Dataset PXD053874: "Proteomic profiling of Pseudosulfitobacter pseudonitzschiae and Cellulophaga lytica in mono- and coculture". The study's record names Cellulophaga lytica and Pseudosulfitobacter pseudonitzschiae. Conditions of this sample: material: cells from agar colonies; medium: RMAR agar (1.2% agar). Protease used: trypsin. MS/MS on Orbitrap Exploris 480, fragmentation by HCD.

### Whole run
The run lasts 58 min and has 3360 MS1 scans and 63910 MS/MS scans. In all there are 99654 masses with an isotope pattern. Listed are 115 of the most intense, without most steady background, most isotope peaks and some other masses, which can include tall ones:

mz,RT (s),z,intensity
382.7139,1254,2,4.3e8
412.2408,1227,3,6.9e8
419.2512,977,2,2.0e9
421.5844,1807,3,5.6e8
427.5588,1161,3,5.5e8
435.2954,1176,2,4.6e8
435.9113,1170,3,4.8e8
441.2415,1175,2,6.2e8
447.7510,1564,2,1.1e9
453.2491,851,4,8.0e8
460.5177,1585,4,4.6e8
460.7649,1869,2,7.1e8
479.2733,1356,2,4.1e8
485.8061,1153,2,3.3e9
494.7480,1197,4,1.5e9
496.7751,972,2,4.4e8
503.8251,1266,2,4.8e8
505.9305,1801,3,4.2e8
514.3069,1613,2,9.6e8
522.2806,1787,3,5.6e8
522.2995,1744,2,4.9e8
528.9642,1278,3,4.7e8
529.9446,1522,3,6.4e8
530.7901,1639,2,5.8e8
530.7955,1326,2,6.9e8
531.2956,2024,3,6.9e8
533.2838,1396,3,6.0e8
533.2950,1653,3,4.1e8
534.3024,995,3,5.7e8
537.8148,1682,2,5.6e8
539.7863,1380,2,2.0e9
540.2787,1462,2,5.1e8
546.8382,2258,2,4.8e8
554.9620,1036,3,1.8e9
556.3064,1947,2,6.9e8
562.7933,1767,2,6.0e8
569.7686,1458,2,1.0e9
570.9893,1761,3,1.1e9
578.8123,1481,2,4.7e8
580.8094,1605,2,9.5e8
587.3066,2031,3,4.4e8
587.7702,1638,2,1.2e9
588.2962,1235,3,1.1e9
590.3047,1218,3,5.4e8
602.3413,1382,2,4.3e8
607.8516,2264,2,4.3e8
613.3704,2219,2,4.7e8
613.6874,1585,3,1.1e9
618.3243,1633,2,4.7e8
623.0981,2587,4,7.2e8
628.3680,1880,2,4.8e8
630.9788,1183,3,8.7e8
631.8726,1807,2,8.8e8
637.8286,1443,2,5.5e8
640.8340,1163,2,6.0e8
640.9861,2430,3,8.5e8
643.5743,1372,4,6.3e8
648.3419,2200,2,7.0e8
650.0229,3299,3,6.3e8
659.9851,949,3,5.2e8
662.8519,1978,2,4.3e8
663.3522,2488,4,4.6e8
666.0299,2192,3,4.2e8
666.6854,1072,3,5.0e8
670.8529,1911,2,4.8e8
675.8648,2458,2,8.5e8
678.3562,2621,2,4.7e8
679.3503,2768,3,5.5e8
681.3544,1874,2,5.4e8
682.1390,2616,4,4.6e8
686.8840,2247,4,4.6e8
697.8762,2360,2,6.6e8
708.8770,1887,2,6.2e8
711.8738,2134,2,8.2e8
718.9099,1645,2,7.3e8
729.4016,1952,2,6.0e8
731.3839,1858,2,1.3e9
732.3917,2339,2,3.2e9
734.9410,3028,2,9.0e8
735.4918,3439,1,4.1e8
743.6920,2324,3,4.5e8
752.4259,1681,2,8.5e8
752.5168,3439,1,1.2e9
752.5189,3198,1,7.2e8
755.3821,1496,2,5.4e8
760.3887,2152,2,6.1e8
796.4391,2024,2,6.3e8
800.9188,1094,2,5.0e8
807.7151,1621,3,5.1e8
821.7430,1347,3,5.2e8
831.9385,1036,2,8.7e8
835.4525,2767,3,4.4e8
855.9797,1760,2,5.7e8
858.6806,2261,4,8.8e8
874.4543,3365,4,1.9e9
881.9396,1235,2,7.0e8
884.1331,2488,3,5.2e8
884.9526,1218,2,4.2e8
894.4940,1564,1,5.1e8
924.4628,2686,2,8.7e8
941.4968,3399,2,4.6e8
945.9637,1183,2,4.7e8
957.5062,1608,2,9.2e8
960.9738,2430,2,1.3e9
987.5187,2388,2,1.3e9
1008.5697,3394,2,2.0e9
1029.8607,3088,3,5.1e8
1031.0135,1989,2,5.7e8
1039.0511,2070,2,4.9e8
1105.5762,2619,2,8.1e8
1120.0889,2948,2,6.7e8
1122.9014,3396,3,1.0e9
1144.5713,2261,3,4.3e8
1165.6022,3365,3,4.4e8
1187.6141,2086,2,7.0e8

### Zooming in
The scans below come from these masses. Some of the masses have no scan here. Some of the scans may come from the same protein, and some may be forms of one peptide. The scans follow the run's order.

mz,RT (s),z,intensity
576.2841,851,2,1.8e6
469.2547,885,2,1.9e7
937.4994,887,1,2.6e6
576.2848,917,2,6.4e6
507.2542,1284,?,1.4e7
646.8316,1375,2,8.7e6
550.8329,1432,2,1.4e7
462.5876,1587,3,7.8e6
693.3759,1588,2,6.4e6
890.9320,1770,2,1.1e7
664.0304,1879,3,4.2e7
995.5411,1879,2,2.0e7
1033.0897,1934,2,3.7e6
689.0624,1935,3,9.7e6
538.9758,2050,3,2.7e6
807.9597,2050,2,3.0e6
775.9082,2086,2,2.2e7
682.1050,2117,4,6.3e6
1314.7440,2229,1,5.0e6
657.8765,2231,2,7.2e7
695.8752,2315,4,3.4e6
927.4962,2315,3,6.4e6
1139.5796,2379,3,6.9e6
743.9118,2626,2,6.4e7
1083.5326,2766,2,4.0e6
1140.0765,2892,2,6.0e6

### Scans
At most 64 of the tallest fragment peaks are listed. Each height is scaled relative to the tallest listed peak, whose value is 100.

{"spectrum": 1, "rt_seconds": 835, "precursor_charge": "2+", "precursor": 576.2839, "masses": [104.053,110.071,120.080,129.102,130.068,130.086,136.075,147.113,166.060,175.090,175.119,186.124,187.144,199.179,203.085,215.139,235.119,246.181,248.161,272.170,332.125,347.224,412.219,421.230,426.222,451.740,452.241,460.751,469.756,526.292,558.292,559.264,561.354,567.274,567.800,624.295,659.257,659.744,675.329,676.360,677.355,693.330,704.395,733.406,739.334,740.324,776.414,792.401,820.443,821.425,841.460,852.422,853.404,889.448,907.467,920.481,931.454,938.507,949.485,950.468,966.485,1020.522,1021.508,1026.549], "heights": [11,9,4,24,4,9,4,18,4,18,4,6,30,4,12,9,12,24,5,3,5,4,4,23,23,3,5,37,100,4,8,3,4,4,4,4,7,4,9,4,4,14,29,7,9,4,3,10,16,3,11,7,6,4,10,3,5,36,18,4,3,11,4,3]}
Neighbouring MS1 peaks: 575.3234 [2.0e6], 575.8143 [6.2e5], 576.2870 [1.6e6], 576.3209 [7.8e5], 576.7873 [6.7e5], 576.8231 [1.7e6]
Proposed peptide: MAESGDTLVTK
Match confidence: almost certain
Other possibilities: -
Protein: Mammalian cell entry related domain protein (Celly_2603, F0R9S5)
Assignments: {"imm(M)": 104.053, "y1-18": 129.102, "y1-17": 130.086, "y1": 147.113, "a2": 175.090, "b2": 203.085, "y2": 248.161, "b3": 332.125, "y3": 347.224, "y5": 561.354, "precursor-18^2": 567.274, "y7": 733.406, "y8": 820.443, "y9": 949.485, "y10": 1020.522}

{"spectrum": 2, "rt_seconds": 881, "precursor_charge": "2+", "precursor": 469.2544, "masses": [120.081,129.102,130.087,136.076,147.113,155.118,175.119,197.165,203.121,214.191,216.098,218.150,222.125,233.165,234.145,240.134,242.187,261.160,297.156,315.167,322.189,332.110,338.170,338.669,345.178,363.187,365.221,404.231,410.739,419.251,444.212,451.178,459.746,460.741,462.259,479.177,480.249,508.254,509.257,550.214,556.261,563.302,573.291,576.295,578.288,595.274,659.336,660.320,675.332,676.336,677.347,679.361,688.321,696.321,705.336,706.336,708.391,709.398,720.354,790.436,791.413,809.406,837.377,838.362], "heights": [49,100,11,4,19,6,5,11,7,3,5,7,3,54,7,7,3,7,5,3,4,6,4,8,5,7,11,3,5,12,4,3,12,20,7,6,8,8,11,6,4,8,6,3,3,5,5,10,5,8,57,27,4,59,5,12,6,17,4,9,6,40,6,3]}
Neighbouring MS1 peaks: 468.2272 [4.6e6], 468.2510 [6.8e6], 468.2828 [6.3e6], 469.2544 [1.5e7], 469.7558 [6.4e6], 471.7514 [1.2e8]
Proposed peptide: KITDDFAK
Match confidence: almost certain
Other possibilities: -
Protein: Mammalian cell entry related domain protein (Celly_2603, F0R9S5)
Assignments: {"imm(F)": 120.081, "y1-18": 129.102, "y1-17": 130.087, "y1": 147.113, "a2": 214.191, "y2": 218.150, "b2": 242.187, "internal TDD": 332.110, "y3": 365.221, "precursor-17^2": 460.741, "internal TDDF": 479.177, "y4": 480.249, "b5-17": 556.261, "b5": 573.291, "y5": 595.274, "y6": 696.321, "b6": 720.354, "y7": 809.406}
Looks chimeric with: FINTVESK (2+, m/z 469.25): y2 234.145, b2 261.160, y3 363.187, y4 462.259, y5 563.302, y6 677.347, y7 790.436

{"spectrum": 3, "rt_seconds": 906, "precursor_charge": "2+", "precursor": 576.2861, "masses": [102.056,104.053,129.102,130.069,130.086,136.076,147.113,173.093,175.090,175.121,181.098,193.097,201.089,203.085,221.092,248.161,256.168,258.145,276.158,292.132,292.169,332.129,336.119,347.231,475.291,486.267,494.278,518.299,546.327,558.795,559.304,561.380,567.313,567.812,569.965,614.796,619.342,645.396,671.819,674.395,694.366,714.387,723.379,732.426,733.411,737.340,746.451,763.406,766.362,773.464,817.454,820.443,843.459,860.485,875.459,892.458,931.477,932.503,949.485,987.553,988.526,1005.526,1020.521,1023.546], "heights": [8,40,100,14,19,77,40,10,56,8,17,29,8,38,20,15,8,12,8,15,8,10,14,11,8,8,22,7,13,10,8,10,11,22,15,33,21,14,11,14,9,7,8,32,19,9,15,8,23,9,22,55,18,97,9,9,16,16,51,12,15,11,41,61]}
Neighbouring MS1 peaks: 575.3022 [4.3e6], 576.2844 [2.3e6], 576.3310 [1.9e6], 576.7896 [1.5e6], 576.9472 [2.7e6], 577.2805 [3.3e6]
The same precursor as scan 1. Recurring here: that scan's b3, y1, y2, y3, y7, y8, y9 and y10.
Proposed peptide: MAESGDTLVTK
Match confidence: almost certain
Other possibilities: -
Protein: Mammalian cell entry related domain protein (Celly_2603, F0R9S5)
Assignments: {"imm(E)": 102.056, "imm(M)": 104.053, "y1-18": 129.102, "y1-17": 130.086, "y1": 147.113, "a2": 175.090, "b2": 203.085, "y2": 248.161, "b3": 332.129, "y3": 347.231, "y7": 733.411, "y8": 820.443, "y9-18": 931.477, "y9": 949.485, "y10": 1020.521}
Looks chimeric with: KYQLTNSGLK (2+, m/z 576.33): y6 619.342, y7 732.426, y8 860.485, b8 892.458, y9 1023.546

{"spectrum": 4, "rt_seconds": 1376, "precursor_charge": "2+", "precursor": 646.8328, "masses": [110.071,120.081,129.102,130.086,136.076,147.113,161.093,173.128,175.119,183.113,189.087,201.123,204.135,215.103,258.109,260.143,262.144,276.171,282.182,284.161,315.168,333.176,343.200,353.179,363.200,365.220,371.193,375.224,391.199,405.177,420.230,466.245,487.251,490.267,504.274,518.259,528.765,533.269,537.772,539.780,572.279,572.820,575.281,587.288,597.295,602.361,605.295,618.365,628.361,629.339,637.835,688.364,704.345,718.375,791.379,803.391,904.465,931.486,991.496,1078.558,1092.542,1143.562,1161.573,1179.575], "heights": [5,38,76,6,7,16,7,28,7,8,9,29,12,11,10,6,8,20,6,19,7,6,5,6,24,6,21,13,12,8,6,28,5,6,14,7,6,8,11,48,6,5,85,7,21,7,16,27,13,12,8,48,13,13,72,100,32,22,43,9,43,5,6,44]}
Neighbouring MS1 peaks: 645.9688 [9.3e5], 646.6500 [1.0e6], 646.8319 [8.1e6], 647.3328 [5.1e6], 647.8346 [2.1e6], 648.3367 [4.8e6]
Proposed peptide: ISTSLSEAELDK
Match confidence: almost certain
Other possibilities: -
Protein: Mammalian cell entry related domain protein (Celly_2603, F0R9S5)
Assignments: {"y1-18": 129.102, "y1-17": 130.086, "y1": 147.113, "a2": 173.128, "b2-18": 183.113, "b2": 201.123, "b3-18": 284.161, "b4-18": 371.193, "y3": 375.224, "y9-18^2": 487.251, "y10-18^2": 537.772, "y6": 704.345, "y7": 791.379, "y8": 904.465, "y9": 991.496, "y10": 1092.542, "y11-18": 1161.573, "y11": 1179.575}

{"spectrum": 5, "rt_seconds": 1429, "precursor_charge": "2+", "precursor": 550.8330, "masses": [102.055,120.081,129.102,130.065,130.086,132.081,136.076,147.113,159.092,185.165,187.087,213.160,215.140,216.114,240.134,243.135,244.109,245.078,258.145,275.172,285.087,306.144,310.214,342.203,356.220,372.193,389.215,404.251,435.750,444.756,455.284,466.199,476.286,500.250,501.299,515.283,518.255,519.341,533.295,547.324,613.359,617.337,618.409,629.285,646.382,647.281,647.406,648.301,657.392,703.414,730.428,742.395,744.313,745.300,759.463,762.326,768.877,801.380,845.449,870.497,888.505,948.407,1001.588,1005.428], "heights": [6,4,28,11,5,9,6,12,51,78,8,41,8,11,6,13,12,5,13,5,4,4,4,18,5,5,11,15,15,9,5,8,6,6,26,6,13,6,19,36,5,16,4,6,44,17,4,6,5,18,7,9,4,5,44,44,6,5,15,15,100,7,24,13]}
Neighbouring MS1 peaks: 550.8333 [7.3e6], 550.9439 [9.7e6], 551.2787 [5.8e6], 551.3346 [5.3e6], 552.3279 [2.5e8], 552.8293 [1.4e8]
Proposed peptide: VLELLEKEK
Match confidence: almost certain
Other possibilities: -
Protein: Beta-phosphoglucomutase (Celly_2426, F0RHH7)
Assignments: {"imm(E)": 102.055, "y1-18": 129.102, "y1-17": 130.086, "y1": 147.113, "a2": 185.165, "b2": 213.160, "internal LE-28": 215.140, "internal LE": 243.135, "y2-18": 258.145, "b3": 342.203, "internal LEL": 356.220, "y3": 404.251, "y7-18^2": 435.750, "y7^2": 444.756, "b4": 455.284, "y8^2": 501.299, "y4-18": 515.283, "y4": 533.295, "y5": 646.382, "y6": 759.463, "y7-18": 870.497, "y7": 888.505, "y8": 1001.588}
Looks chimeric with: KLYAAVGWDEENQK (3+, m/z 550.94): y2 275.172, y3 389.215, b4 476.286, y4 518.255, b5 547.324, b7 703.414, y6 762.326, y7 948.407, y8 1005.428

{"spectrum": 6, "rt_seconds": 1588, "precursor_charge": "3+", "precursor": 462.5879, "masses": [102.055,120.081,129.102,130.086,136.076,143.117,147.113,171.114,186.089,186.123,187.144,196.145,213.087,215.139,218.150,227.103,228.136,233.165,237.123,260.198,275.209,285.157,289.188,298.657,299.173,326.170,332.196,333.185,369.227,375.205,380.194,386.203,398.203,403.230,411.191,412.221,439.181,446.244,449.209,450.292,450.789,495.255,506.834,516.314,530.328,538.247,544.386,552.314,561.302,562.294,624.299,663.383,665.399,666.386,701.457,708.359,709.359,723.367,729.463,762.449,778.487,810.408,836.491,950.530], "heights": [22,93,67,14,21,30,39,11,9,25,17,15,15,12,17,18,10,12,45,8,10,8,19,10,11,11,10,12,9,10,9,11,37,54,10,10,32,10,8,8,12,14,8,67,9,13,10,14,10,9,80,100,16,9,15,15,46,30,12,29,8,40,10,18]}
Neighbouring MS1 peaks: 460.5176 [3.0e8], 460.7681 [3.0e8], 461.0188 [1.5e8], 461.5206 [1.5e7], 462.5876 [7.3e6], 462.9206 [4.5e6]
Proposed peptide: GKPDPEVFLNAAK
Match confidence: almost certain
Other possibilities: -
Protein: Beta-phosphoglucomutase (Celly_2426, F0RHH7)
Assignments: {"imm(E)": 102.055, "imm(F)": 120.081, "y1-18": 129.102, "y1-17": 130.086, "y1": 147.113, "internal NA": 186.089, "b2": 186.123, "internal PD": 213.087, "y2": 218.150, "internal PE": 227.103, "internal LN": 228.136, "y3": 289.188, "internal LNA": 299.173, "internal PEV": 326.170, "y6^2": 332.196, "internal FLN": 375.205, "b4-18": 380.194, "y4-17": 386.203, "b4": 398.203, "y4": 403.230, "internal PDPE": 439.181, "b5": 495.255, "y5": 516.314, "internal PDPEV": 538.247, "b6": 624.299, "y6": 663.383, "b7": 723.367, "y7": 762.449}

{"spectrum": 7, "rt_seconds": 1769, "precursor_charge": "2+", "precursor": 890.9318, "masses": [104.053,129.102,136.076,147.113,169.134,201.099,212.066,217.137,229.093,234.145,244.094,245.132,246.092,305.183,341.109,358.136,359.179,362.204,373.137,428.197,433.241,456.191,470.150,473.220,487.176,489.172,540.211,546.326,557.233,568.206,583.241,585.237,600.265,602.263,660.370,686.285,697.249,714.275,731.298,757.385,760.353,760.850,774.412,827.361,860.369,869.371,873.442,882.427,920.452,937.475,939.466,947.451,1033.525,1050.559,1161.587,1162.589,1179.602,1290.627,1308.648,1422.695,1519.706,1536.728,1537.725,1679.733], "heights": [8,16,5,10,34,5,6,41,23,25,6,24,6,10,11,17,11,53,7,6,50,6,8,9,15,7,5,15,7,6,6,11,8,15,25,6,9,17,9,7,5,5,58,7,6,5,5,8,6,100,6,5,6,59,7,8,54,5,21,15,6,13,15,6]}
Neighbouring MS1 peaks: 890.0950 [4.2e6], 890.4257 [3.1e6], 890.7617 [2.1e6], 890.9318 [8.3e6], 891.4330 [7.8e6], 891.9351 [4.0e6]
Proposed peptide: LMNNEELYNNLAGASK
Match confidence: almost certain
Other possibilities: -
Protein: Mammalian cell entry related domain protein (Celly_2603, F0R9S5)
Assignments: {"imm(M)": 104.053, "y1-18": 129.102, "imm(Y)": 136.076, "y1": 147.113, "internal NN-28": 201.099, "a2": 217.137, "internal NN": 229.093, "y2": 234.145, "internal NE": 244.094, "b2": 245.132, "internal MN": 246.092, "y3": 305.183, "internal NNE": 358.136, "b3": 359.179, "y4": 362.204, "internal NEE": 373.137, "y5": 433.241, "b4-17": 456.191, "b4": 473.220, "internal NNEE": 487.176, "y6": 546.326, "b5-17": 585.237, "b5": 602.263, "y7": 660.370, "b6-17": 714.275, "b6": 731.298, "y8-17": 757.385, "y14-17^2": 760.353, "y14-17^2+i": 760.850, "y8": 774.412, "b7-17": 827.361, "precursor-17^2": 882.427, "y9-17": 920.452, "y9": 937.475, "y10-17": 1033.525, "y10": 1050.559, "y11-18": 1161.587, "y11-18+i": 1162.589, "y11": 1179.602, "y12-18": 1290.627, "y12": 1308.648, "y13": 1422.695, "y14-17": 1519.706, "y14": 1536.728, "y14+i": 1537.725}

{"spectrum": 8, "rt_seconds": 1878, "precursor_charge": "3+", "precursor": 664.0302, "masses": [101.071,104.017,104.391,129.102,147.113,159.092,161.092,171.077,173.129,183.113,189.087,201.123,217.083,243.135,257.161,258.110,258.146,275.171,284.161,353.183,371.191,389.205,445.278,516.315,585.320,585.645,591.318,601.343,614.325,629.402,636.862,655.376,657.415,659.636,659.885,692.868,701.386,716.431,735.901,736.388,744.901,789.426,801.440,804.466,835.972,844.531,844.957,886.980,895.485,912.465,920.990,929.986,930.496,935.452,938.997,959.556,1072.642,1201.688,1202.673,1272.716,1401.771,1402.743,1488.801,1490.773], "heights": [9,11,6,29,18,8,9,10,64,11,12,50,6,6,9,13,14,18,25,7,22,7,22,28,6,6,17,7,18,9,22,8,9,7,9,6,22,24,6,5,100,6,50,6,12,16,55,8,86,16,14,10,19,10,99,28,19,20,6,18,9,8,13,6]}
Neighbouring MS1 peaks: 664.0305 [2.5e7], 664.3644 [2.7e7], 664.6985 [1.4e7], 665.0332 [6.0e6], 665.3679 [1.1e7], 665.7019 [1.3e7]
Against scan 4, this peptide measures about 697.42 Da heavier. The peaks in common include scan 4's b2 and y1. Moved by the same mass: scan 4's y3 to 1072.642 (y10 here), y6 to 1401.771 (y13 here), y7 to 1488.801 (y14 here).
Proposed peptide: ISTSLSEAELDKSIAGLQK
Match confidence: almost certain
Other possibilities: -
Protein: Mammalian cell entry related domain protein (Celly_2603, F0R9S5)
Assignments: {"imm(Q)": 101.071, "y1-18": 129.102, "y1": 147.113, "internal ST-28": 161.092, "internal ST-18": 171.077, "a2": 173.129, "b2-18": 183.113, "internal ST": 189.087, "b2": 201.123, "internal SE": 217.083, "internal EL": 243.135, "y2-18": 257.161, "y2-17": 258.146, "y2": 275.171, "b3-18": 284.161, "b4-18": 371.191, "b4": 389.205, "y4": 445.278, "y5": 516.315, "y11^2": 601.343, "y6": 629.402, "y12^2": 636.862, "y13-17^2": 692.868, "y13^2": 701.386, "y7": 716.431, "y14-18^2": 735.901, "y14-17^2": 736.388, "y14^2": 744.901, "y15^2": 801.440, "y8": 844.531, "y16^2": 844.957, "y17-17^2": 886.980, "y17^2": 895.485, "y18-18^2": 929.986, "y18-17^2": 930.496, "y18^2": 938.997, "y9": 959.556, "y10": 1072.642, "y11": 1201.688, "y12": 1272.716, "y13": 1401.771, "y14": 1488.801}

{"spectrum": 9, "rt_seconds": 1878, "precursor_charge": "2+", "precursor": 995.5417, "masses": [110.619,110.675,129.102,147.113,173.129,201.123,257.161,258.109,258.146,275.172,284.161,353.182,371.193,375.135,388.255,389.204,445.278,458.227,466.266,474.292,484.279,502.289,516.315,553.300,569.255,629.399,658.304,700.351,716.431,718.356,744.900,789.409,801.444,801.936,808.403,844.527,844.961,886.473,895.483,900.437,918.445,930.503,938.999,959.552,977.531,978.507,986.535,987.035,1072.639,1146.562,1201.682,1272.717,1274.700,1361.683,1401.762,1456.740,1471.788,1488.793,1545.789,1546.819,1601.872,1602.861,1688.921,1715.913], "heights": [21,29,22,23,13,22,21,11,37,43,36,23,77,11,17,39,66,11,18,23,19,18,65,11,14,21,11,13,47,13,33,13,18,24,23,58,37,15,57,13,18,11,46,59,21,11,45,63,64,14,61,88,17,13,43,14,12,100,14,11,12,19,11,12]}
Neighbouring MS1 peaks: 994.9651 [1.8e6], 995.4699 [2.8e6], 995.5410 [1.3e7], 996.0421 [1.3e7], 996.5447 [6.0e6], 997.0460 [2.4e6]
The same neutral mass as scan 8, in a different charge state and at about the same time. Shared peaks include scan 8's y12, y13, y14, y14^2, y15^2, y16^2, y17^2 and y18^2.
Proposed peptide: ISTSLSEAELDKSIAGLQK
Match confidence: almost certain
Other possibilities: -
Protein: Mammalian cell entry related domain protein (Celly_2603, F0R9S5)
Assignments: {"y1-18": 129.102, "y1": 147.113, "a2": 173.129, "b2": 201.123, "y2-18": 257.161, "y2-17": 258.146, "y2": 275.172, "b3-18": 284.161, "b4-18": 371.193, "y3": 388.255, "b4": 389.204, "y4": 445.278, "a5": 474.292, "b5-18": 484.279, "b5": 502.289, "y5": 516.315, "y6": 629.399, "b7-18": 700.351, "y7": 716.431, "y14^2": 744.900, "y15^2": 801.444, "y8": 844.527, "y16^2": 844.961, "y17-18^2": 886.473, "y17^2": 895.483, "b9-18": 900.437, "b9": 918.445, "y18^2": 938.999, "y9": 959.552, "precursor-18^2": 986.535, "precursor-17^2": 987.035, "y10": 1072.639, "b11": 1146.562, "y11": 1201.682, "y12": 1272.717, "b13": 1361.683, "y13": 1401.762, "y14": 1488.793, "y15": 1601.872, "y16": 1688.921, "b17": 1715.913}

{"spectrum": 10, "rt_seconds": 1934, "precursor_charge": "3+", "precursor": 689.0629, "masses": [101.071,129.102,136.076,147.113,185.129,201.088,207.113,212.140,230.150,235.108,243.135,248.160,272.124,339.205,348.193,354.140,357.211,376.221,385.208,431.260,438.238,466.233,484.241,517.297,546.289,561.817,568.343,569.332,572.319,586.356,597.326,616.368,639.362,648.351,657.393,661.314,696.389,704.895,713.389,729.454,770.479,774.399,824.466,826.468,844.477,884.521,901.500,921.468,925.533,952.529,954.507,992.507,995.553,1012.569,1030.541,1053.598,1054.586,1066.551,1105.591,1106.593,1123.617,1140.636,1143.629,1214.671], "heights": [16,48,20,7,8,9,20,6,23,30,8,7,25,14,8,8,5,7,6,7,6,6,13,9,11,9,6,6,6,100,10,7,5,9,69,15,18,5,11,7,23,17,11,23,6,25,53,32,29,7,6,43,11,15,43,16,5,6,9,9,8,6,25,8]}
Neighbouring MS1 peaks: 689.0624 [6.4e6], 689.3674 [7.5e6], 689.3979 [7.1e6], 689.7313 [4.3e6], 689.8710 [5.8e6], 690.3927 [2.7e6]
Proposed peptide: TKPGLTDLVQQNLAPLQTK
Match confidence: almost certain
Other possibilities: -
Protein: Mammalian cell entry related domain protein (Celly_2603, F0R9S5)
Assignments: {"imm(Q)": 101.071, "y1-18": 129.102, "y1": 147.113, "internal LA": 185.129, "b2-18": 212.140, "b2": 230.150, "y2": 248.160, "internal PLQ": 339.205, "b7-18^2": 348.193, "y3": 376.221, "internal PGLTD": 484.241, "y10-18^2": 561.817, "y5-18": 568.343, "y5-17": 569.332, "y5": 586.356, "internal PGLTDL": 597.326, "b12^2": 648.351, "y6": 657.393, "b13^2": 704.895, "b7": 713.389, "y7": 770.479, "b8": 826.468, "y8": 884.521, "b9": 925.533, "y9-17": 995.553, "b10": 1053.598, "y10-17": 1123.617, "y10": 1140.636}
Looks chimeric with: YALEGDLVEQIK (2+, m/z 689.37): b2 235.108, y4 517.297, y5 616.368, y6 729.454, y7 844.477, y8 901.500, y9 1030.541, y10 1143.629, y11 1214.671

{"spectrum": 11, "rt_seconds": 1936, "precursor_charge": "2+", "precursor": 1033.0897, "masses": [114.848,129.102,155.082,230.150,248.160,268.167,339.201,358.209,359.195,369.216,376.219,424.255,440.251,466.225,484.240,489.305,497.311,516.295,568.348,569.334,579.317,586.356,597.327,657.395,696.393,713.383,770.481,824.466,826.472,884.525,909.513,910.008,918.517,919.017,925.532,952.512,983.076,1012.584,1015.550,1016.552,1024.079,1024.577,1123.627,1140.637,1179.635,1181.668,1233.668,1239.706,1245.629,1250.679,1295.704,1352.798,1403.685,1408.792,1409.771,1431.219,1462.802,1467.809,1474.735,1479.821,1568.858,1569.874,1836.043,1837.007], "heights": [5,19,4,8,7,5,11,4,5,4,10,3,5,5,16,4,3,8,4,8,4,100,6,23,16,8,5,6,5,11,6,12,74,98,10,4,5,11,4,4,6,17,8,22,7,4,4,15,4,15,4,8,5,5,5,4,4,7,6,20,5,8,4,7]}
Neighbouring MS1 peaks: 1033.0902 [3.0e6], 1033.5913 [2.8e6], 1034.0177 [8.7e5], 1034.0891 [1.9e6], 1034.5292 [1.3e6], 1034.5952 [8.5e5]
The same neutral mass as scan 10, in a different charge state and at about the same time. The peaks in common include scan 10's b9, y2, y3, y5, y6, y7, y8 and y10.
Proposed peptide: TKPGLTDLVQQNLAPLQTK
Match confidence: almost certain
Other possibilities: -
Protein: Mammalian cell entry related domain protein (Celly_2603, F0R9S5)
Assignments: {"y1-18": 129.102, "internal PG": 155.082, "b2": 230.150, "y2": 248.160, "internal PGL": 268.167, "internal PLQ": 339.201, "y3-18": 358.209, "y3-17": 359.195, "internal PGLT": 369.216, "y3": 376.219, "internal PLQT": 440.251, "internal PGLTD": 484.240, "y4": 489.305, "b5": 497.311, "y5-18": 568.348, "y5-17": 569.334, "y5": 586.356, "internal PGLTDL": 597.327, "y6": 657.395, "b13-17^2": 696.393, "b7": 713.383, "y7": 770.481, "b8": 826.472, "y8": 884.525, "b17^2": 909.513, "y17-17^2": 910.008, "y17^2": 918.517, "y17^2+i": 919.017, "b9": 925.532, "y9": 1012.584, "precursor-18^2": 1024.079, "precursor-17^2": 1024.577, "y10-17": 1123.627, "y10": 1140.637, "b11": 1181.668, "y11": 1239.706, "b12": 1295.704, "y12": 1352.798, "b13": 1408.792, "b14-17": 1462.802, "y13": 1467.809, "b14": 1479.821, "y14": 1568.858, "y14+i": 1569.874, "y17": 1836.043}

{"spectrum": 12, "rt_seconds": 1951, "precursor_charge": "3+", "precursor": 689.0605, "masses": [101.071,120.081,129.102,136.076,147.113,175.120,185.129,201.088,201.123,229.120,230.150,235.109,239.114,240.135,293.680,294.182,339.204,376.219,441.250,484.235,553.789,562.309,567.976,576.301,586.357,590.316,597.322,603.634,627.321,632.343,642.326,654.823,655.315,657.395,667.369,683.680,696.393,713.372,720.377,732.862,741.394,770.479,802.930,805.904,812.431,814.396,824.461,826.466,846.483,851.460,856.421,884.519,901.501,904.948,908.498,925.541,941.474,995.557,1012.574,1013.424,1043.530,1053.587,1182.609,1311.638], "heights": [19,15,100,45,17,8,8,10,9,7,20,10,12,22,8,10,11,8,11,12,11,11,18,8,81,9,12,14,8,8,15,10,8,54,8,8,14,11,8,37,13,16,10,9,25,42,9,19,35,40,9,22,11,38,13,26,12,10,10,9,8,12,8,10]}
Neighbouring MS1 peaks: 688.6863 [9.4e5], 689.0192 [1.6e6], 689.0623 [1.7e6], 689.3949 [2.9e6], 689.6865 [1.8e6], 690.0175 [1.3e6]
Same neutral mass as scan 11, at another charge and at about the same time. Shared peaks include scan 11's b8, b9, y3, y5, y6, y7, y8 and y9.
Proposed peptide: TKPGLTDLVQQNLAPLQTK
Match confidence: almost certain
Other possibilities: -
Protein: Mammalian cell entry related domain protein (Celly_2603, F0R9S5)
Assignments: {"imm(Q)": 101.071, "y1-18": 129.102, "y1": 147.113, "b2": 230.150, "y5^2": 293.680, "internal PLQ": 339.204, "y3": 376.219, "y10-17^2": 562.309, "y5": 586.357, "internal PGLTDL": 597.322, "y6": 657.395, "b13-17^2": 696.393, "b7": 713.372, "y7": 770.479, "b8": 826.466, "y8": 884.519, "b9-17": 908.498, "b9": 925.541, "y9-17": 995.557, "y9": 1012.574, "b10": 1053.587}

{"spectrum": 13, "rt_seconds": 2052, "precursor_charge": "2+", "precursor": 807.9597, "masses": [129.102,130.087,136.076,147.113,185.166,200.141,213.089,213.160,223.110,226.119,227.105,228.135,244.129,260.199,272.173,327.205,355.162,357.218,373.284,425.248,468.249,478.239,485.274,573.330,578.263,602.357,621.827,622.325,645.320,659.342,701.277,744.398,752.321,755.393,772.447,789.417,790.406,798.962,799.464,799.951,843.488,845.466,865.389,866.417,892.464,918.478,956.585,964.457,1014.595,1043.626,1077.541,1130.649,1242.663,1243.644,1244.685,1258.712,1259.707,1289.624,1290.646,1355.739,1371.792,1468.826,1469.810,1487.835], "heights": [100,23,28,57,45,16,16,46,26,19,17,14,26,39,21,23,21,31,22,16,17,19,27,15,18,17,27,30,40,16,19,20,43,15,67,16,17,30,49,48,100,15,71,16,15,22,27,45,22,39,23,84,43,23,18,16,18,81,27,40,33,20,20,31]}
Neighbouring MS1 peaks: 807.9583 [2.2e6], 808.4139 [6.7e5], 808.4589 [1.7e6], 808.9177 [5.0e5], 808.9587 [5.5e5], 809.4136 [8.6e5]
Proposed peptide: KDLQSSIAGLNDLIK
Match confidence: almost certain
Other possibilities: -
Protein: Mammalian cell entry related domain protein (Celly_2603, F0R9S5)
Assignments: {"y1-18": 129.102, "y1-17": 130.087, "y1": 147.113, "internal LN-28": 200.141, "b2-18": 226.119, "b2-17": 227.105, "internal LN": 228.135, "b2": 244.129, "y2": 260.199, "b3": 357.218, "y3": 373.284, "b4-17": 468.249, "b4": 485.274, "y5": 602.357, "b12^2": 621.827, "b12^2+i": 622.325, "b6": 659.342, "b7-17": 755.393, "y7": 772.447, "precursor-18^2": 798.962, "precursor-17^2": 799.464, "y8": 843.488, "y9": 956.585, "y10": 1043.626, "y11": 1130.649, "b12": 1242.663, "y12": 1258.712, "y12+i": 1259.707, "b13": 1355.739, "y13": 1371.792, "b14": 1468.826, "y14-17": 1469.810}

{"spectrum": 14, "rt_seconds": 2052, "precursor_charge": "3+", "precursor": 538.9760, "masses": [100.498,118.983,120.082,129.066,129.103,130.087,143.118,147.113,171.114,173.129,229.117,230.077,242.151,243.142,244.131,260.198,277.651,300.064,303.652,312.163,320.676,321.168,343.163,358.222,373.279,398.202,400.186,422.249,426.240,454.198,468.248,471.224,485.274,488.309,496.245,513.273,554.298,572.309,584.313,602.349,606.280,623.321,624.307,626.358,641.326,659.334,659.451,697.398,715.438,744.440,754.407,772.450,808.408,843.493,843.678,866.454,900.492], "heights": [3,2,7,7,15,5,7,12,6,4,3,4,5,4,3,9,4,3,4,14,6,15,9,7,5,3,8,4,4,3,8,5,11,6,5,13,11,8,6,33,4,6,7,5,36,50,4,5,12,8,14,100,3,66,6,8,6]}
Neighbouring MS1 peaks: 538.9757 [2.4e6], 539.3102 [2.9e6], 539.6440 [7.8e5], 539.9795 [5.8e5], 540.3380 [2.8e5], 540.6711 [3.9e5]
The same neutral mass as scan 13, in a different charge state and at about the same time. The peaks in common include scan 13's b4, b6, y1, y2, y3, y5, y7 and y8.
Proposed peptide: KDLQSSIAGLNDLIK
Match confidence: almost certain
Other possibilities: -
Protein: Mammalian cell entry related domain protein (Celly_2603, F0R9S5)
Assignments: {"internal AG": 129.066, "y1-18": 129.103, "y1-17": 130.087, "internal GL-28": 143.118, "y1": 147.113, "internal GL": 171.114, "internal DL": 229.117, "internal ND": 230.077, "internal LQ": 242.151, "b4^2": 243.142, "b2": 244.131, "y2": 260.198, "b5-18^2": 277.651, "b6-18^2": 321.168, "internal LND": 343.163, "y6^2": 358.222, "y3": 373.279, "internal GLND": 400.186, "y8^2": 422.249, "b4-17": 468.248, "b4": 485.274, "y4": 488.309, "b5-18": 554.298, "b5": 572.309, "y5": 602.349, "b6-18": 641.326, "b6": 659.334, "y6": 715.438, "b7-18": 754.407, "y7": 772.450, "y8": 843.493, "b9": 900.492}

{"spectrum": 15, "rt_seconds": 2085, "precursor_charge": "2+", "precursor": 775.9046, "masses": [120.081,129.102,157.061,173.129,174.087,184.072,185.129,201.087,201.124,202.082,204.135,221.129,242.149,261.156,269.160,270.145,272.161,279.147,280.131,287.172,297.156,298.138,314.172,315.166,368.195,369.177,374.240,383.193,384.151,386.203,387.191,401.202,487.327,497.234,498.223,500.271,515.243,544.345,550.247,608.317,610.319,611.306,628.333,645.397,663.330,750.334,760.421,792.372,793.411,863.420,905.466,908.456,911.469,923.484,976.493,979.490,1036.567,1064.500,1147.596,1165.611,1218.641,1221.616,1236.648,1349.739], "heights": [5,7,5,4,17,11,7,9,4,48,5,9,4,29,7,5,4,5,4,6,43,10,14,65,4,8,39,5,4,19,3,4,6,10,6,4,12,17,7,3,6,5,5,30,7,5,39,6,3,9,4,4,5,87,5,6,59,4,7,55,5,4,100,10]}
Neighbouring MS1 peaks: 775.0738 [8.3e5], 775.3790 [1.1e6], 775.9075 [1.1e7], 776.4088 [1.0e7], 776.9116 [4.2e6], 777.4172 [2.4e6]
Proposed peptide: NSIAELYDTGIIGGK
Match confidence: highly likely
Other possibilities: -
Protein: Mammalian cell entry related domain protein (Celly_2603, F0R9S5)
Assignments: {"y1-18": 129.102, "internal SI-28": 173.129, "a2": 174.087, "b2-18": 184.072, "internal IA": 185.129, "internal AE": 201.087, "internal SI": 201.124, "b2": 202.082, "y2": 204.135, "y3": 261.156, "internal SIA": 272.161, "a3": 287.172, "b3-18": 297.156, "b3-17": 298.138, "internal IAE": 314.172, "b3": 315.166, "b4-18": 368.195, "b4-17": 369.177, "y4": 374.240, "b4": 386.203, "internal SIAE": 401.202, "y5": 487.327, "b5-18": 497.234, "b5-17": 498.223, "b5": 515.243, "y6": 544.345, "b6-18": 610.319, "b6-17": 611.306, "b6": 628.333, "y7": 645.397, "y8": 760.421, "y9-18": 905.466, "y9": 923.484, "y10": 1036.567, "y11-18": 1147.596, "y11": 1165.611, "y12-18": 1218.641, "y12": 1236.648, "y13": 1349.739}

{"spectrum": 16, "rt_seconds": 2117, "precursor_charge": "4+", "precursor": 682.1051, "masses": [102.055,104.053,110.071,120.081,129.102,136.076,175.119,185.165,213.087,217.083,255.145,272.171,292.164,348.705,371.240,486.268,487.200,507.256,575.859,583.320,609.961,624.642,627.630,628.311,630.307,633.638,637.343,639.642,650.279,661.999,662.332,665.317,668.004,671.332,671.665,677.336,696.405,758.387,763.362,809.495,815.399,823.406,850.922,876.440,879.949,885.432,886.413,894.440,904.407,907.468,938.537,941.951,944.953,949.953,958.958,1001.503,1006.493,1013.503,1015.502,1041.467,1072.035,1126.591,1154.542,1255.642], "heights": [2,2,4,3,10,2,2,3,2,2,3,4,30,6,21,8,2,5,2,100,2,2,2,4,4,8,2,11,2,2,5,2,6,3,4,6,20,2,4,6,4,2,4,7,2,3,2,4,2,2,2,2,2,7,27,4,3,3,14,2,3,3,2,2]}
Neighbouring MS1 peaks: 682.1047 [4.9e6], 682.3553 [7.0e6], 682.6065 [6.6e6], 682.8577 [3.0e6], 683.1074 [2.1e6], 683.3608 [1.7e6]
Proposed peptide: KNEDYLLHIEKMDASEILPDVPR
Match confidence: almost certain
Other possibilities: -
Protein: Beta-phosphoglucomutase (Celly_2426, F0RHH7)
Assignments: {"imm(E)": 102.055, "imm(M)": 104.053, "imm(H)": 110.071, "imm(Y)": 136.076, "y1": 175.119, "internal PD": 213.087, "internal SE": 217.083, "y2-17": 255.145, "y2": 272.171, "y5^2": 292.164, "y6^2": 348.705, "y3": 371.240, "y4": 486.268, "b8^2": 507.256, "y5": 583.320, "b16^3": 639.642, "b5": 650.279, "b17^3": 677.336, "y6": 696.405, "b6": 763.362, "y7": 809.495, "b13^2": 815.399, "b14^2": 850.922, "b7": 876.440, "b15-18^2": 885.432, "b15^2": 894.440, "y8": 938.537, "b16-18^2": 949.953, "b16^2": 958.958, "b17-18^2": 1006.493, "b8": 1013.503, "b17^2": 1015.502, "b18^2": 1072.035, "b9": 1126.591, "b10": 1255.642}

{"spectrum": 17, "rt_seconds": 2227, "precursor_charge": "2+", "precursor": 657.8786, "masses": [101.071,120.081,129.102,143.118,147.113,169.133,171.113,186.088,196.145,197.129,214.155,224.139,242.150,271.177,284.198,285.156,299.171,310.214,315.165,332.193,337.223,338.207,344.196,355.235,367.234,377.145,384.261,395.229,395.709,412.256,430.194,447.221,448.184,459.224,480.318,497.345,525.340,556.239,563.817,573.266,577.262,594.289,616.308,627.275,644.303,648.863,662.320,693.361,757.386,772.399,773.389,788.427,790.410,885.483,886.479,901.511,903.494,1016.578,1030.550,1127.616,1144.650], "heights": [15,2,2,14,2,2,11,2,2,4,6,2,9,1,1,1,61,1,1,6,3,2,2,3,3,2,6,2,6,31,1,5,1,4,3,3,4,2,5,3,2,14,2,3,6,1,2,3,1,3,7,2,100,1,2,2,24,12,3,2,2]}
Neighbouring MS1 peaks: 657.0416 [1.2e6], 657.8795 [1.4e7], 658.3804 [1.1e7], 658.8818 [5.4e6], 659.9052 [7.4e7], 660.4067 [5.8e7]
Proposed peptide: GIQIIPVFDNAK
Match confidence: almost certain
Other possibilities: -
Protein: Mammalian cell entry related domain protein (Celly_2603, F0R9S5)
Assignments: {"imm(Q)": 101.071, "imm(F)": 120.081, "y1-18": 129.102, "a2": 143.118, "y1": 147.113, "internal PV-28": 169.133, "b2": 171.113, "internal NA": 186.088, "internal PV": 197.129, "internal IQ-28": 214.155, "internal IQ": 242.150, "a3": 271.177, "b3": 299.171, "internal IPV": 310.214, "y3-17": 315.165, "y3": 332.193, "internal PVF": 344.196, "internal IQI": 355.235, "internal FDN": 377.145, "a4": 384.261, "b4-17": 395.229, "y7^2": 395.709, "b4": 412.256, "y4-17": 430.194, "y4": 447.221, "internal FDNA": 448.184, "internal PVFD": 459.224, "a5": 497.345, "b5": 525.340, "y10-18^2": 563.817, "internal PVFDN": 573.266, "y5-17": 577.262, "y5": 594.289, "internal PVFDNA": 644.303, "precursor-18^2": 648.863, "y6": 693.361, "y7-18": 772.399, "y7-17": 773.389, "y7": 790.410, "y8-18": 885.483, "y8": 903.494, "y9": 1016.578, "y10-17": 1127.616}

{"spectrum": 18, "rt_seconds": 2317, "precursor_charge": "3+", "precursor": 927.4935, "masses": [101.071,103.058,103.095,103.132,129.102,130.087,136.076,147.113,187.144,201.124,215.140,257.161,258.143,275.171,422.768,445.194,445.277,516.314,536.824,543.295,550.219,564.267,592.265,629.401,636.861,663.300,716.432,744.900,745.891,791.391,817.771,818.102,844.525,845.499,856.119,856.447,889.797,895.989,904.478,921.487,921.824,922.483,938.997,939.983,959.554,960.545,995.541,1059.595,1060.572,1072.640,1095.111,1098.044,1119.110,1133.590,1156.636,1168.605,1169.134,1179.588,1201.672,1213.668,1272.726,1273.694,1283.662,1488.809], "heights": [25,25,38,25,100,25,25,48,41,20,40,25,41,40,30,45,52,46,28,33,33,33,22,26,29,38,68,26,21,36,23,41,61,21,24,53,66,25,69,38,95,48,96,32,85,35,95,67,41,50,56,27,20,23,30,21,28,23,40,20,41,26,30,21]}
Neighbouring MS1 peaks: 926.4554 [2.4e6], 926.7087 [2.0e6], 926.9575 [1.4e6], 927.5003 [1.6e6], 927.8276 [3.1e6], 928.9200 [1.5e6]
Against scan 9, this peptide measures about 790.39 Da heavier. Recurring here: that scan's y8, y9, y10, y11, y12, y14, y14^2 and y18^2. Moved by the same mass: that scan's b4 to 1179.588 (b11 here).
Proposed peptide: ITDDFAKISTSLSEAELDKSIAGLQK
Match confidence: almost certain
Other possibilities: -
Protein: Mammalian cell entry related domain protein (Celly_2603, F0R9S5)
Assignments: {"imm(Q)": 101.071, "y1-18": 129.102, "y1-17": 130.087, "y1": 147.113, "a2": 187.144, "internal IS": 201.124, "b2": 215.140, "y2-18": 257.161, "y2-17": 258.143, "y2": 275.171, "y8^2": 422.768, "b4": 445.194, "y4": 445.277, "y5": 516.314, "y10^2": 536.824, "a5": 564.267, "b5": 592.265, "y6": 629.401, "y12^2": 636.861, "b6": 663.300, "y7": 716.432, "y14^2": 744.900, "b7": 791.391, "y23^3": 817.771, "y23^3+i": 818.102, "y8": 844.525, "y24^3": 856.119, "y24^3+i": 856.447, "y25^3": 889.797, "b8": 904.478, "precursor-18^3": 921.487, "precursor-17^3": 921.824, "y18^2": 938.997, "y9": 959.554, "y19^2": 995.541, "y20^2": 1059.595, "y10": 1072.640, "y21^2": 1095.111, "b22^2": 1168.605, "b11": 1179.588, "y11": 1201.672, "y12": 1272.726, "y24^2": 1283.662, "y14": 1488.809}

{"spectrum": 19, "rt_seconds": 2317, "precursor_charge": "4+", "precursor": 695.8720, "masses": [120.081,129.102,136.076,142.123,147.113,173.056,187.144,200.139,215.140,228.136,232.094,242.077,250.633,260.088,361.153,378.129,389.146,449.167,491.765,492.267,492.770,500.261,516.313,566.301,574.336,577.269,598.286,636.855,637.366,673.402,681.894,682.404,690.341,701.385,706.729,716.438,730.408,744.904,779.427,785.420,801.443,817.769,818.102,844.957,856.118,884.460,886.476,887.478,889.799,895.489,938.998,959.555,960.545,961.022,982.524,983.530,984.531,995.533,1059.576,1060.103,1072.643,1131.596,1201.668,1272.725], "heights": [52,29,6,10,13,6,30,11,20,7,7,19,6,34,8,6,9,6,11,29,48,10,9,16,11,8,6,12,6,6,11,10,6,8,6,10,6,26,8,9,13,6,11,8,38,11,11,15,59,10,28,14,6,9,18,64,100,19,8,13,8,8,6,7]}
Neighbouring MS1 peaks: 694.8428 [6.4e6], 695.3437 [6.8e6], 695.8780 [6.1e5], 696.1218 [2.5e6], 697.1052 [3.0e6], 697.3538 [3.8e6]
The same neutral mass as scan 18, in a different charge state and at about the same time. The peaks in common include that scan's y12^2, y14^2, y18^2, y19^2, y20^2, y23^3, y24^3 and y25^3.
Proposed peptide: ITDDFAKISTSLSEAELDKSIAGLQK
Match confidence: almost certain
Other possibilities: -
Protein: Mammalian cell entry related domain protein (Celly_2603, F0R9S5)
Assignments: {"imm(F)": 120.081, "y1-18": 129.102, "y1": 147.113, "a2": 187.144, "internal AK": 200.139, "b2": 215.140, "internal DDF": 378.129, "internal DDFA": 449.167, "y5": 516.313, "y12^2": 636.855, "y13^2": 701.385, "y20^3": 706.729, "y7": 716.438, "y21^3": 730.408, "y14^2": 744.904, "y22^3": 779.427, "y15^2": 801.443, "y23^3": 817.769, "y23^3+i": 818.102, "y16^2": 844.957, "y24^3": 856.118, "b8-18": 886.476, "y25^3": 889.799, "y17^2": 895.489, "y18^2": 938.998, "y9": 959.555, "y19^2": 995.533, "y20^2": 1059.576, "y10": 1072.643, "y11": 1201.668, "y12": 1272.725}

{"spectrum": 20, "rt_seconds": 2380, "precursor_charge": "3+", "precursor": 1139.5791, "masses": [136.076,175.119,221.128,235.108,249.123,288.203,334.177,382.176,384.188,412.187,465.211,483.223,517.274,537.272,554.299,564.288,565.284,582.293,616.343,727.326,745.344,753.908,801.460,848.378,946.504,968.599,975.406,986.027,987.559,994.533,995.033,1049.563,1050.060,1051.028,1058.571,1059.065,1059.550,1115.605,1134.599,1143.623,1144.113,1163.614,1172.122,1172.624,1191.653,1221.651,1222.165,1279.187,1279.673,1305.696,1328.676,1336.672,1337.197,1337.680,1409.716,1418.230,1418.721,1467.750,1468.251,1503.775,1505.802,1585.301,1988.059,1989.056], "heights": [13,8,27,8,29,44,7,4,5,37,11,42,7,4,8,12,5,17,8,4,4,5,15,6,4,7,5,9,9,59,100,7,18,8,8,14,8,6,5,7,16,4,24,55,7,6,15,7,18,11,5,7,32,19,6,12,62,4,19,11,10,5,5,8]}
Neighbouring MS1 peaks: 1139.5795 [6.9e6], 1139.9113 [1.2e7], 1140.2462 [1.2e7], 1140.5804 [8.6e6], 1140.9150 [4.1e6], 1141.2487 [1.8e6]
Proposed peptide: TFYAVYDDVGGLQPGTQVSINGFSVGKVNDIR
Match confidence: almost certain
Other possibilities: -
Protein: Mammalian cell entry related domain protein (Celly_2603, F0R9S5)
Assignments: {"imm(Y)": 136.076, "y1": 175.119, "a2": 221.128, "internal YA": 235.108, "b2": 249.123, "y2": 288.203, "internal YAV": 334.177, "internal FYA": 382.176, "a3": 384.188, "b3": 412.187, "b4-18": 465.211, "b4": 483.223, "y4": 517.274, "a5": 554.299, "b5-18": 564.288, "b5": 582.293, "y5": 616.343, "b6": 745.344, "y7": 801.460, "b8": 975.406, "y19-17^2": 986.027, "y9": 987.559, "y19^2": 994.533, "y19^2+i": 995.033, "y20-18^2": 1049.563, "y20-17^2": 1050.060, "y20^2": 1058.571, "y20^2+i": 1059.065, "y22-18^2": 1134.599, "y22^2": 1143.623, "y23-17^2": 1163.614, "y23^2": 1172.122, "y23^2+i": 1172.624, "y11": 1191.653, "y24^2": 1221.651, "y25^2": 1279.187, "y12": 1305.696, "y26^2": 1336.672, "y27-17^2": 1409.716, "y27^2": 1418.230, "y28^2": 1467.750, "y14": 1505.802, "y19": 1988.059, "y19+i": 1989.056}

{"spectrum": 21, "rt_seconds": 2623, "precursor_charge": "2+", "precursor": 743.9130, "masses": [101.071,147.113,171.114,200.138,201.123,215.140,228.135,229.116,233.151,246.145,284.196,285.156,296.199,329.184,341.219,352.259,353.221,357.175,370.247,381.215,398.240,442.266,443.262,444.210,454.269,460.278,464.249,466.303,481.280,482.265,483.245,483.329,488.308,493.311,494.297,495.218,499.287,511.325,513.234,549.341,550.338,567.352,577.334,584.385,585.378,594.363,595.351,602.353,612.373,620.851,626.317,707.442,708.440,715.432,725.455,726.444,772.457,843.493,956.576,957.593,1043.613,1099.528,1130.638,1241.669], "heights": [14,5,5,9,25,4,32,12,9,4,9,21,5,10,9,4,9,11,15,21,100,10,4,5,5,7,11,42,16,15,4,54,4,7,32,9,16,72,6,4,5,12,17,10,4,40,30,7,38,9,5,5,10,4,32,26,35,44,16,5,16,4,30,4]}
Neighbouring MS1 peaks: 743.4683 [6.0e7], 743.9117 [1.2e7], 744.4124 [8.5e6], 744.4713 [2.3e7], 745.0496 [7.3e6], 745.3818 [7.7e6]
Compared with scan 13, this peptide measures about 128.09 Da lighter. The peaks in common include that scan's y1, y5, y7, y8, y9, y10 and y11. Moved by the same mass: scan 13's b4 to 357.175 (b3 here).
Proposed peptide: DLQSSIAGLNDLIK
Match confidence: almost certain
Other possibilities: -
Protein: Mammalian cell entry related domain protein (Celly_2603, F0R9S5)
Assignments: {"imm(Q)": 101.071, "y1": 147.113, "a2": 201.123, "b2": 229.116, "internal GLN": 285.156, "a3": 329.184, "b3": 357.175, "b4": 444.210, "y4": 488.308, "b5-18": 513.234, "y5": 602.353, "y12-18^2": 620.851, "b6-18": 626.317, "y6": 715.432, "y7": 772.457, "y8": 843.493, "y9": 956.576, "y10": 1043.613, "y11": 1130.638, "y12-17": 1241.669}

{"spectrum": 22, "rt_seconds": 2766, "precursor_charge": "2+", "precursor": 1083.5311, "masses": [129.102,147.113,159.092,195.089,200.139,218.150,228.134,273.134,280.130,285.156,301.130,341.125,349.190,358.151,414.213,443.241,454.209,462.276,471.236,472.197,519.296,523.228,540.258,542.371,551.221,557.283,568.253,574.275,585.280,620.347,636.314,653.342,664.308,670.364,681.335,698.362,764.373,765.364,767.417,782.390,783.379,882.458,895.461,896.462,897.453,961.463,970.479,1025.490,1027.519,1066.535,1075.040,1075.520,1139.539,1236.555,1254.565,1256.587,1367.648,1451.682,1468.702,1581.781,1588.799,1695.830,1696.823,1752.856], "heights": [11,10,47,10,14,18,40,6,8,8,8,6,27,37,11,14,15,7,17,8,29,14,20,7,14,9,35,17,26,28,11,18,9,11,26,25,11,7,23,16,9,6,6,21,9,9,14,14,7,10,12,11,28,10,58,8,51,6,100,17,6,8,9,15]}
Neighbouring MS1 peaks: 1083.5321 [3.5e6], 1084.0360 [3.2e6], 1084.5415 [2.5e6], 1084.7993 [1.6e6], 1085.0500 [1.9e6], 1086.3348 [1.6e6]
Proposed peptide: LNWGNITLDNEEFTGLMAK
Match confidence: almost certain
Other possibilities: -
Protein: Beta-phosphoglucomutase (Celly_2426, F0RHH7)
Assignments: {"y1-18": 129.102, "y1": 147.113, "imm(W)": 159.092, "a2": 200.139, "y2": 218.150, "b2": 228.134, "internal NW-28": 273.134, "internal GNI": 285.156, "internal NW": 301.130, "y3": 349.190, "internal NWG": 358.151, "b3": 414.213, "a4": 443.241, "b4-17": 454.209, "y4": 462.276, "b4": 471.236, "internal NWGN": 472.197, "y5": 519.296, "a5": 557.283, "b5-17": 568.253, "b5": 585.280, "y6": 620.347, "a6": 670.364, "b6-17": 681.335, "b6": 698.362, "y7": 767.417, "b7-17": 782.390, "b8-17": 895.461, "y8": 896.462, "y17-17^2": 961.463, "y9": 1025.490, "b9": 1027.519, "y10": 1139.539, "y11-18": 1236.555, "y11": 1254.565, "y12": 1367.648, "y13-17": 1451.682, "y13": 1468.702, "y14": 1581.781, "y15": 1695.830, "y15+i": 1696.823, "y16": 1752.856}

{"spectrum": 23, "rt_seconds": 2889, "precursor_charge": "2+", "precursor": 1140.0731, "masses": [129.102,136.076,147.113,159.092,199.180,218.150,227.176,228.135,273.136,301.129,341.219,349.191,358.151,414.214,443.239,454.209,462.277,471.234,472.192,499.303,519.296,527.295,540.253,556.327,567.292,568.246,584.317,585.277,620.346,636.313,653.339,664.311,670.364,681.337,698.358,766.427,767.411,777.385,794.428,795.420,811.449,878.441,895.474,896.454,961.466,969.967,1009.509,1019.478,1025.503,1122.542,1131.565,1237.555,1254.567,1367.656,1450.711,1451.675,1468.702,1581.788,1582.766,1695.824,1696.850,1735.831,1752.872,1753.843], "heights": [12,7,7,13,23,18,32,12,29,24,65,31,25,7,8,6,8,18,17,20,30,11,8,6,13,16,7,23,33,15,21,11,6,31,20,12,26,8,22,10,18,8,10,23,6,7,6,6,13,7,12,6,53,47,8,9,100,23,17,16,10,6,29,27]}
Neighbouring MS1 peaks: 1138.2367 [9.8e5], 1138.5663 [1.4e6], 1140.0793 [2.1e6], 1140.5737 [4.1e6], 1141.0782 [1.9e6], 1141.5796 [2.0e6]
Against scan 22, the neutral mass is about 113.08 Da heavier. Shared peaks include that scan's y8, y9, y11, y12, y13, y14, y15 and y16. Shifted by that mass: scan 22's b2 to 341.219 (b3 here), b3 to 527.295 (b4 here), b4 to 584.317 (b5 here), b5 to 698.358 (b6 here), b6 to 811.449 (b7 here).
Proposed peptide: ILNWGNITLDNEEFTGLMAK
Match confidence: almost certain
Other possibilities: -
Protein: Beta-phosphoglucomutase (Celly_2426, F0RHH7)
Assignments: {"y1-18": 129.102, "y1": 147.113, "imm(W)": 159.092, "a2": 199.180, "y2": 218.150, "b2": 227.176, "internal LN": 228.135, "internal NW-28": 273.136, "internal NW": 301.129, "b3": 341.219, "y3": 349.191, "internal NWG": 358.151, "internal LNW": 414.214, "y4": 462.277, "internal LNWG": 471.234, "internal NWGN": 472.192, "a4": 499.303, "y5": 519.296, "b4": 527.295, "a5": 556.327, "b5-17": 567.292, "b5": 584.317, "y6": 620.346, "a6": 670.364, "b6-17": 681.337, "b6": 698.358, "y7": 767.411, "b7-17": 794.428, "b7": 811.449, "y8-18": 878.441, "b8-17": 895.474, "y8": 896.454, "y17-17^2": 961.466, "y17^2": 969.967, "y9": 1025.503, "precursor-17^2": 1131.565, "y11-17": 1237.555, "y11": 1254.567, "y12": 1367.656, "y13-18": 1450.711, "y13-17": 1451.675, "y13": 1468.702, "y14": 1581.788, "y15": 1695.824, "y16-17": 1735.831, "y16": 1752.872}

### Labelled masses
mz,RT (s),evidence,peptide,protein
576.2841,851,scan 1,MAESGDTLVTK,Mammalian cell entry related domain protein (F0R9S5)
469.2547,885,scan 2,KITDDFAK,Mammalian cell entry related domain protein (F0R9S5)
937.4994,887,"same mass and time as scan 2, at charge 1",KITDDFAK,Mammalian cell entry related domain protein (F0R9S5)
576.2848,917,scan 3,MAESGDTLVTK,Mammalian cell entry related domain protein (F0R9S5)
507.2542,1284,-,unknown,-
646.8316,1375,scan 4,ISTSLSEAELDK,Mammalian cell entry related domain protein (F0R9S5)
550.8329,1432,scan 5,VLELLEKEK,Beta-phosphoglucomutase (F0RHH7)
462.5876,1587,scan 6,GKPDPEVFLNAAK,Beta-phosphoglucomutase (F0RHH7)
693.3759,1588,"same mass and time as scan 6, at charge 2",GKPDPEVFLNAAK,Beta-phosphoglucomutase (F0RHH7)
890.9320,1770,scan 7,LMNNEELYNNLAGASK,Mammalian cell entry related domain protein (F0R9S5)
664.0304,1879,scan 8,ISTSLSEAELDKSIAGLQK,Mammalian cell entry related domain protein (F0R9S5)
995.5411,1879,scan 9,ISTSLSEAELDKSIAGLQK,Mammalian cell entry related domain protein (F0R9S5)
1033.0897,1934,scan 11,TKPGLTDLVQQNLAPLQTK,Mammalian cell entry related domain protein (F0R9S5)
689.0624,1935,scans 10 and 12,TKPGLTDLVQQNLAPLQTK,Mammalian cell entry related domain protein (F0R9S5)
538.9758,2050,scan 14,KDLQSSIAGLNDLIK,Mammalian cell entry related domain protein (F0R9S5)
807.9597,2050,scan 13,KDLQSSIAGLNDLIK,Mammalian cell entry related domain protein (F0R9S5)
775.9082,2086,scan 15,NSIAELYDTGIIGGK,Mammalian cell entry related domain protein (F0R9S5)
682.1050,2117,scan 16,KNEDYLLHIEKMDASEILPDVPR,Beta-phosphoglucomutase (F0RHH7)
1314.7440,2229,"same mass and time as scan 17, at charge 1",GIQIIPVFDNAK,Mammalian cell entry related domain protein (F0R9S5)
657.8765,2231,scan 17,GIQIIPVFDNAK,Mammalian cell entry related domain protein (F0R9S5)
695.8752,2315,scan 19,ITDDFAKISTSLSEAELDKSIAGLQK,Mammalian cell entry related domain protein (F0R9S5)
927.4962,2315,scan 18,ITDDFAKISTSLSEAELDKSIAGLQK,Mammalian cell entry related domain protein (F0R9S5)
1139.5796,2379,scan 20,TFYAVYDDVGGLQPGTQVSINGFSVGKVNDIR,Mammalian cell entry related domain protein (F0R9S5)
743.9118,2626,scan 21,DLQSSIAGLNDLIK,Mammalian cell entry related domain protein (F0R9S5)
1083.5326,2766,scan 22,LNWGNITLDNEEFTGLMAK,Beta-phosphoglucomutase (F0RHH7)
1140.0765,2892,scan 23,ILNWGNITLDNEEFTGLMAK,Beta-phosphoglucomutase (F0RHH7)

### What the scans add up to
- Scans 1, 2, 3, 4, 7, 8, 9, 10, 11, 12, 13, 14, 15, 17, 18, 19, 20 and 21: 12 peptides of Mammalian cell entry related domain protein (Celly_2603, F0R9S5). These scans cover residues 38-69, 92-148, 173-187, 216-242 and 264-279 of its 321 residues.
- Scans 5, 6, 16, 22 and 23: 5 peptides of Beta-phosphoglucomutase (Celly_2426, F0RHH7). These scans cover residues 56-107 and 144-156 of its 218 residues.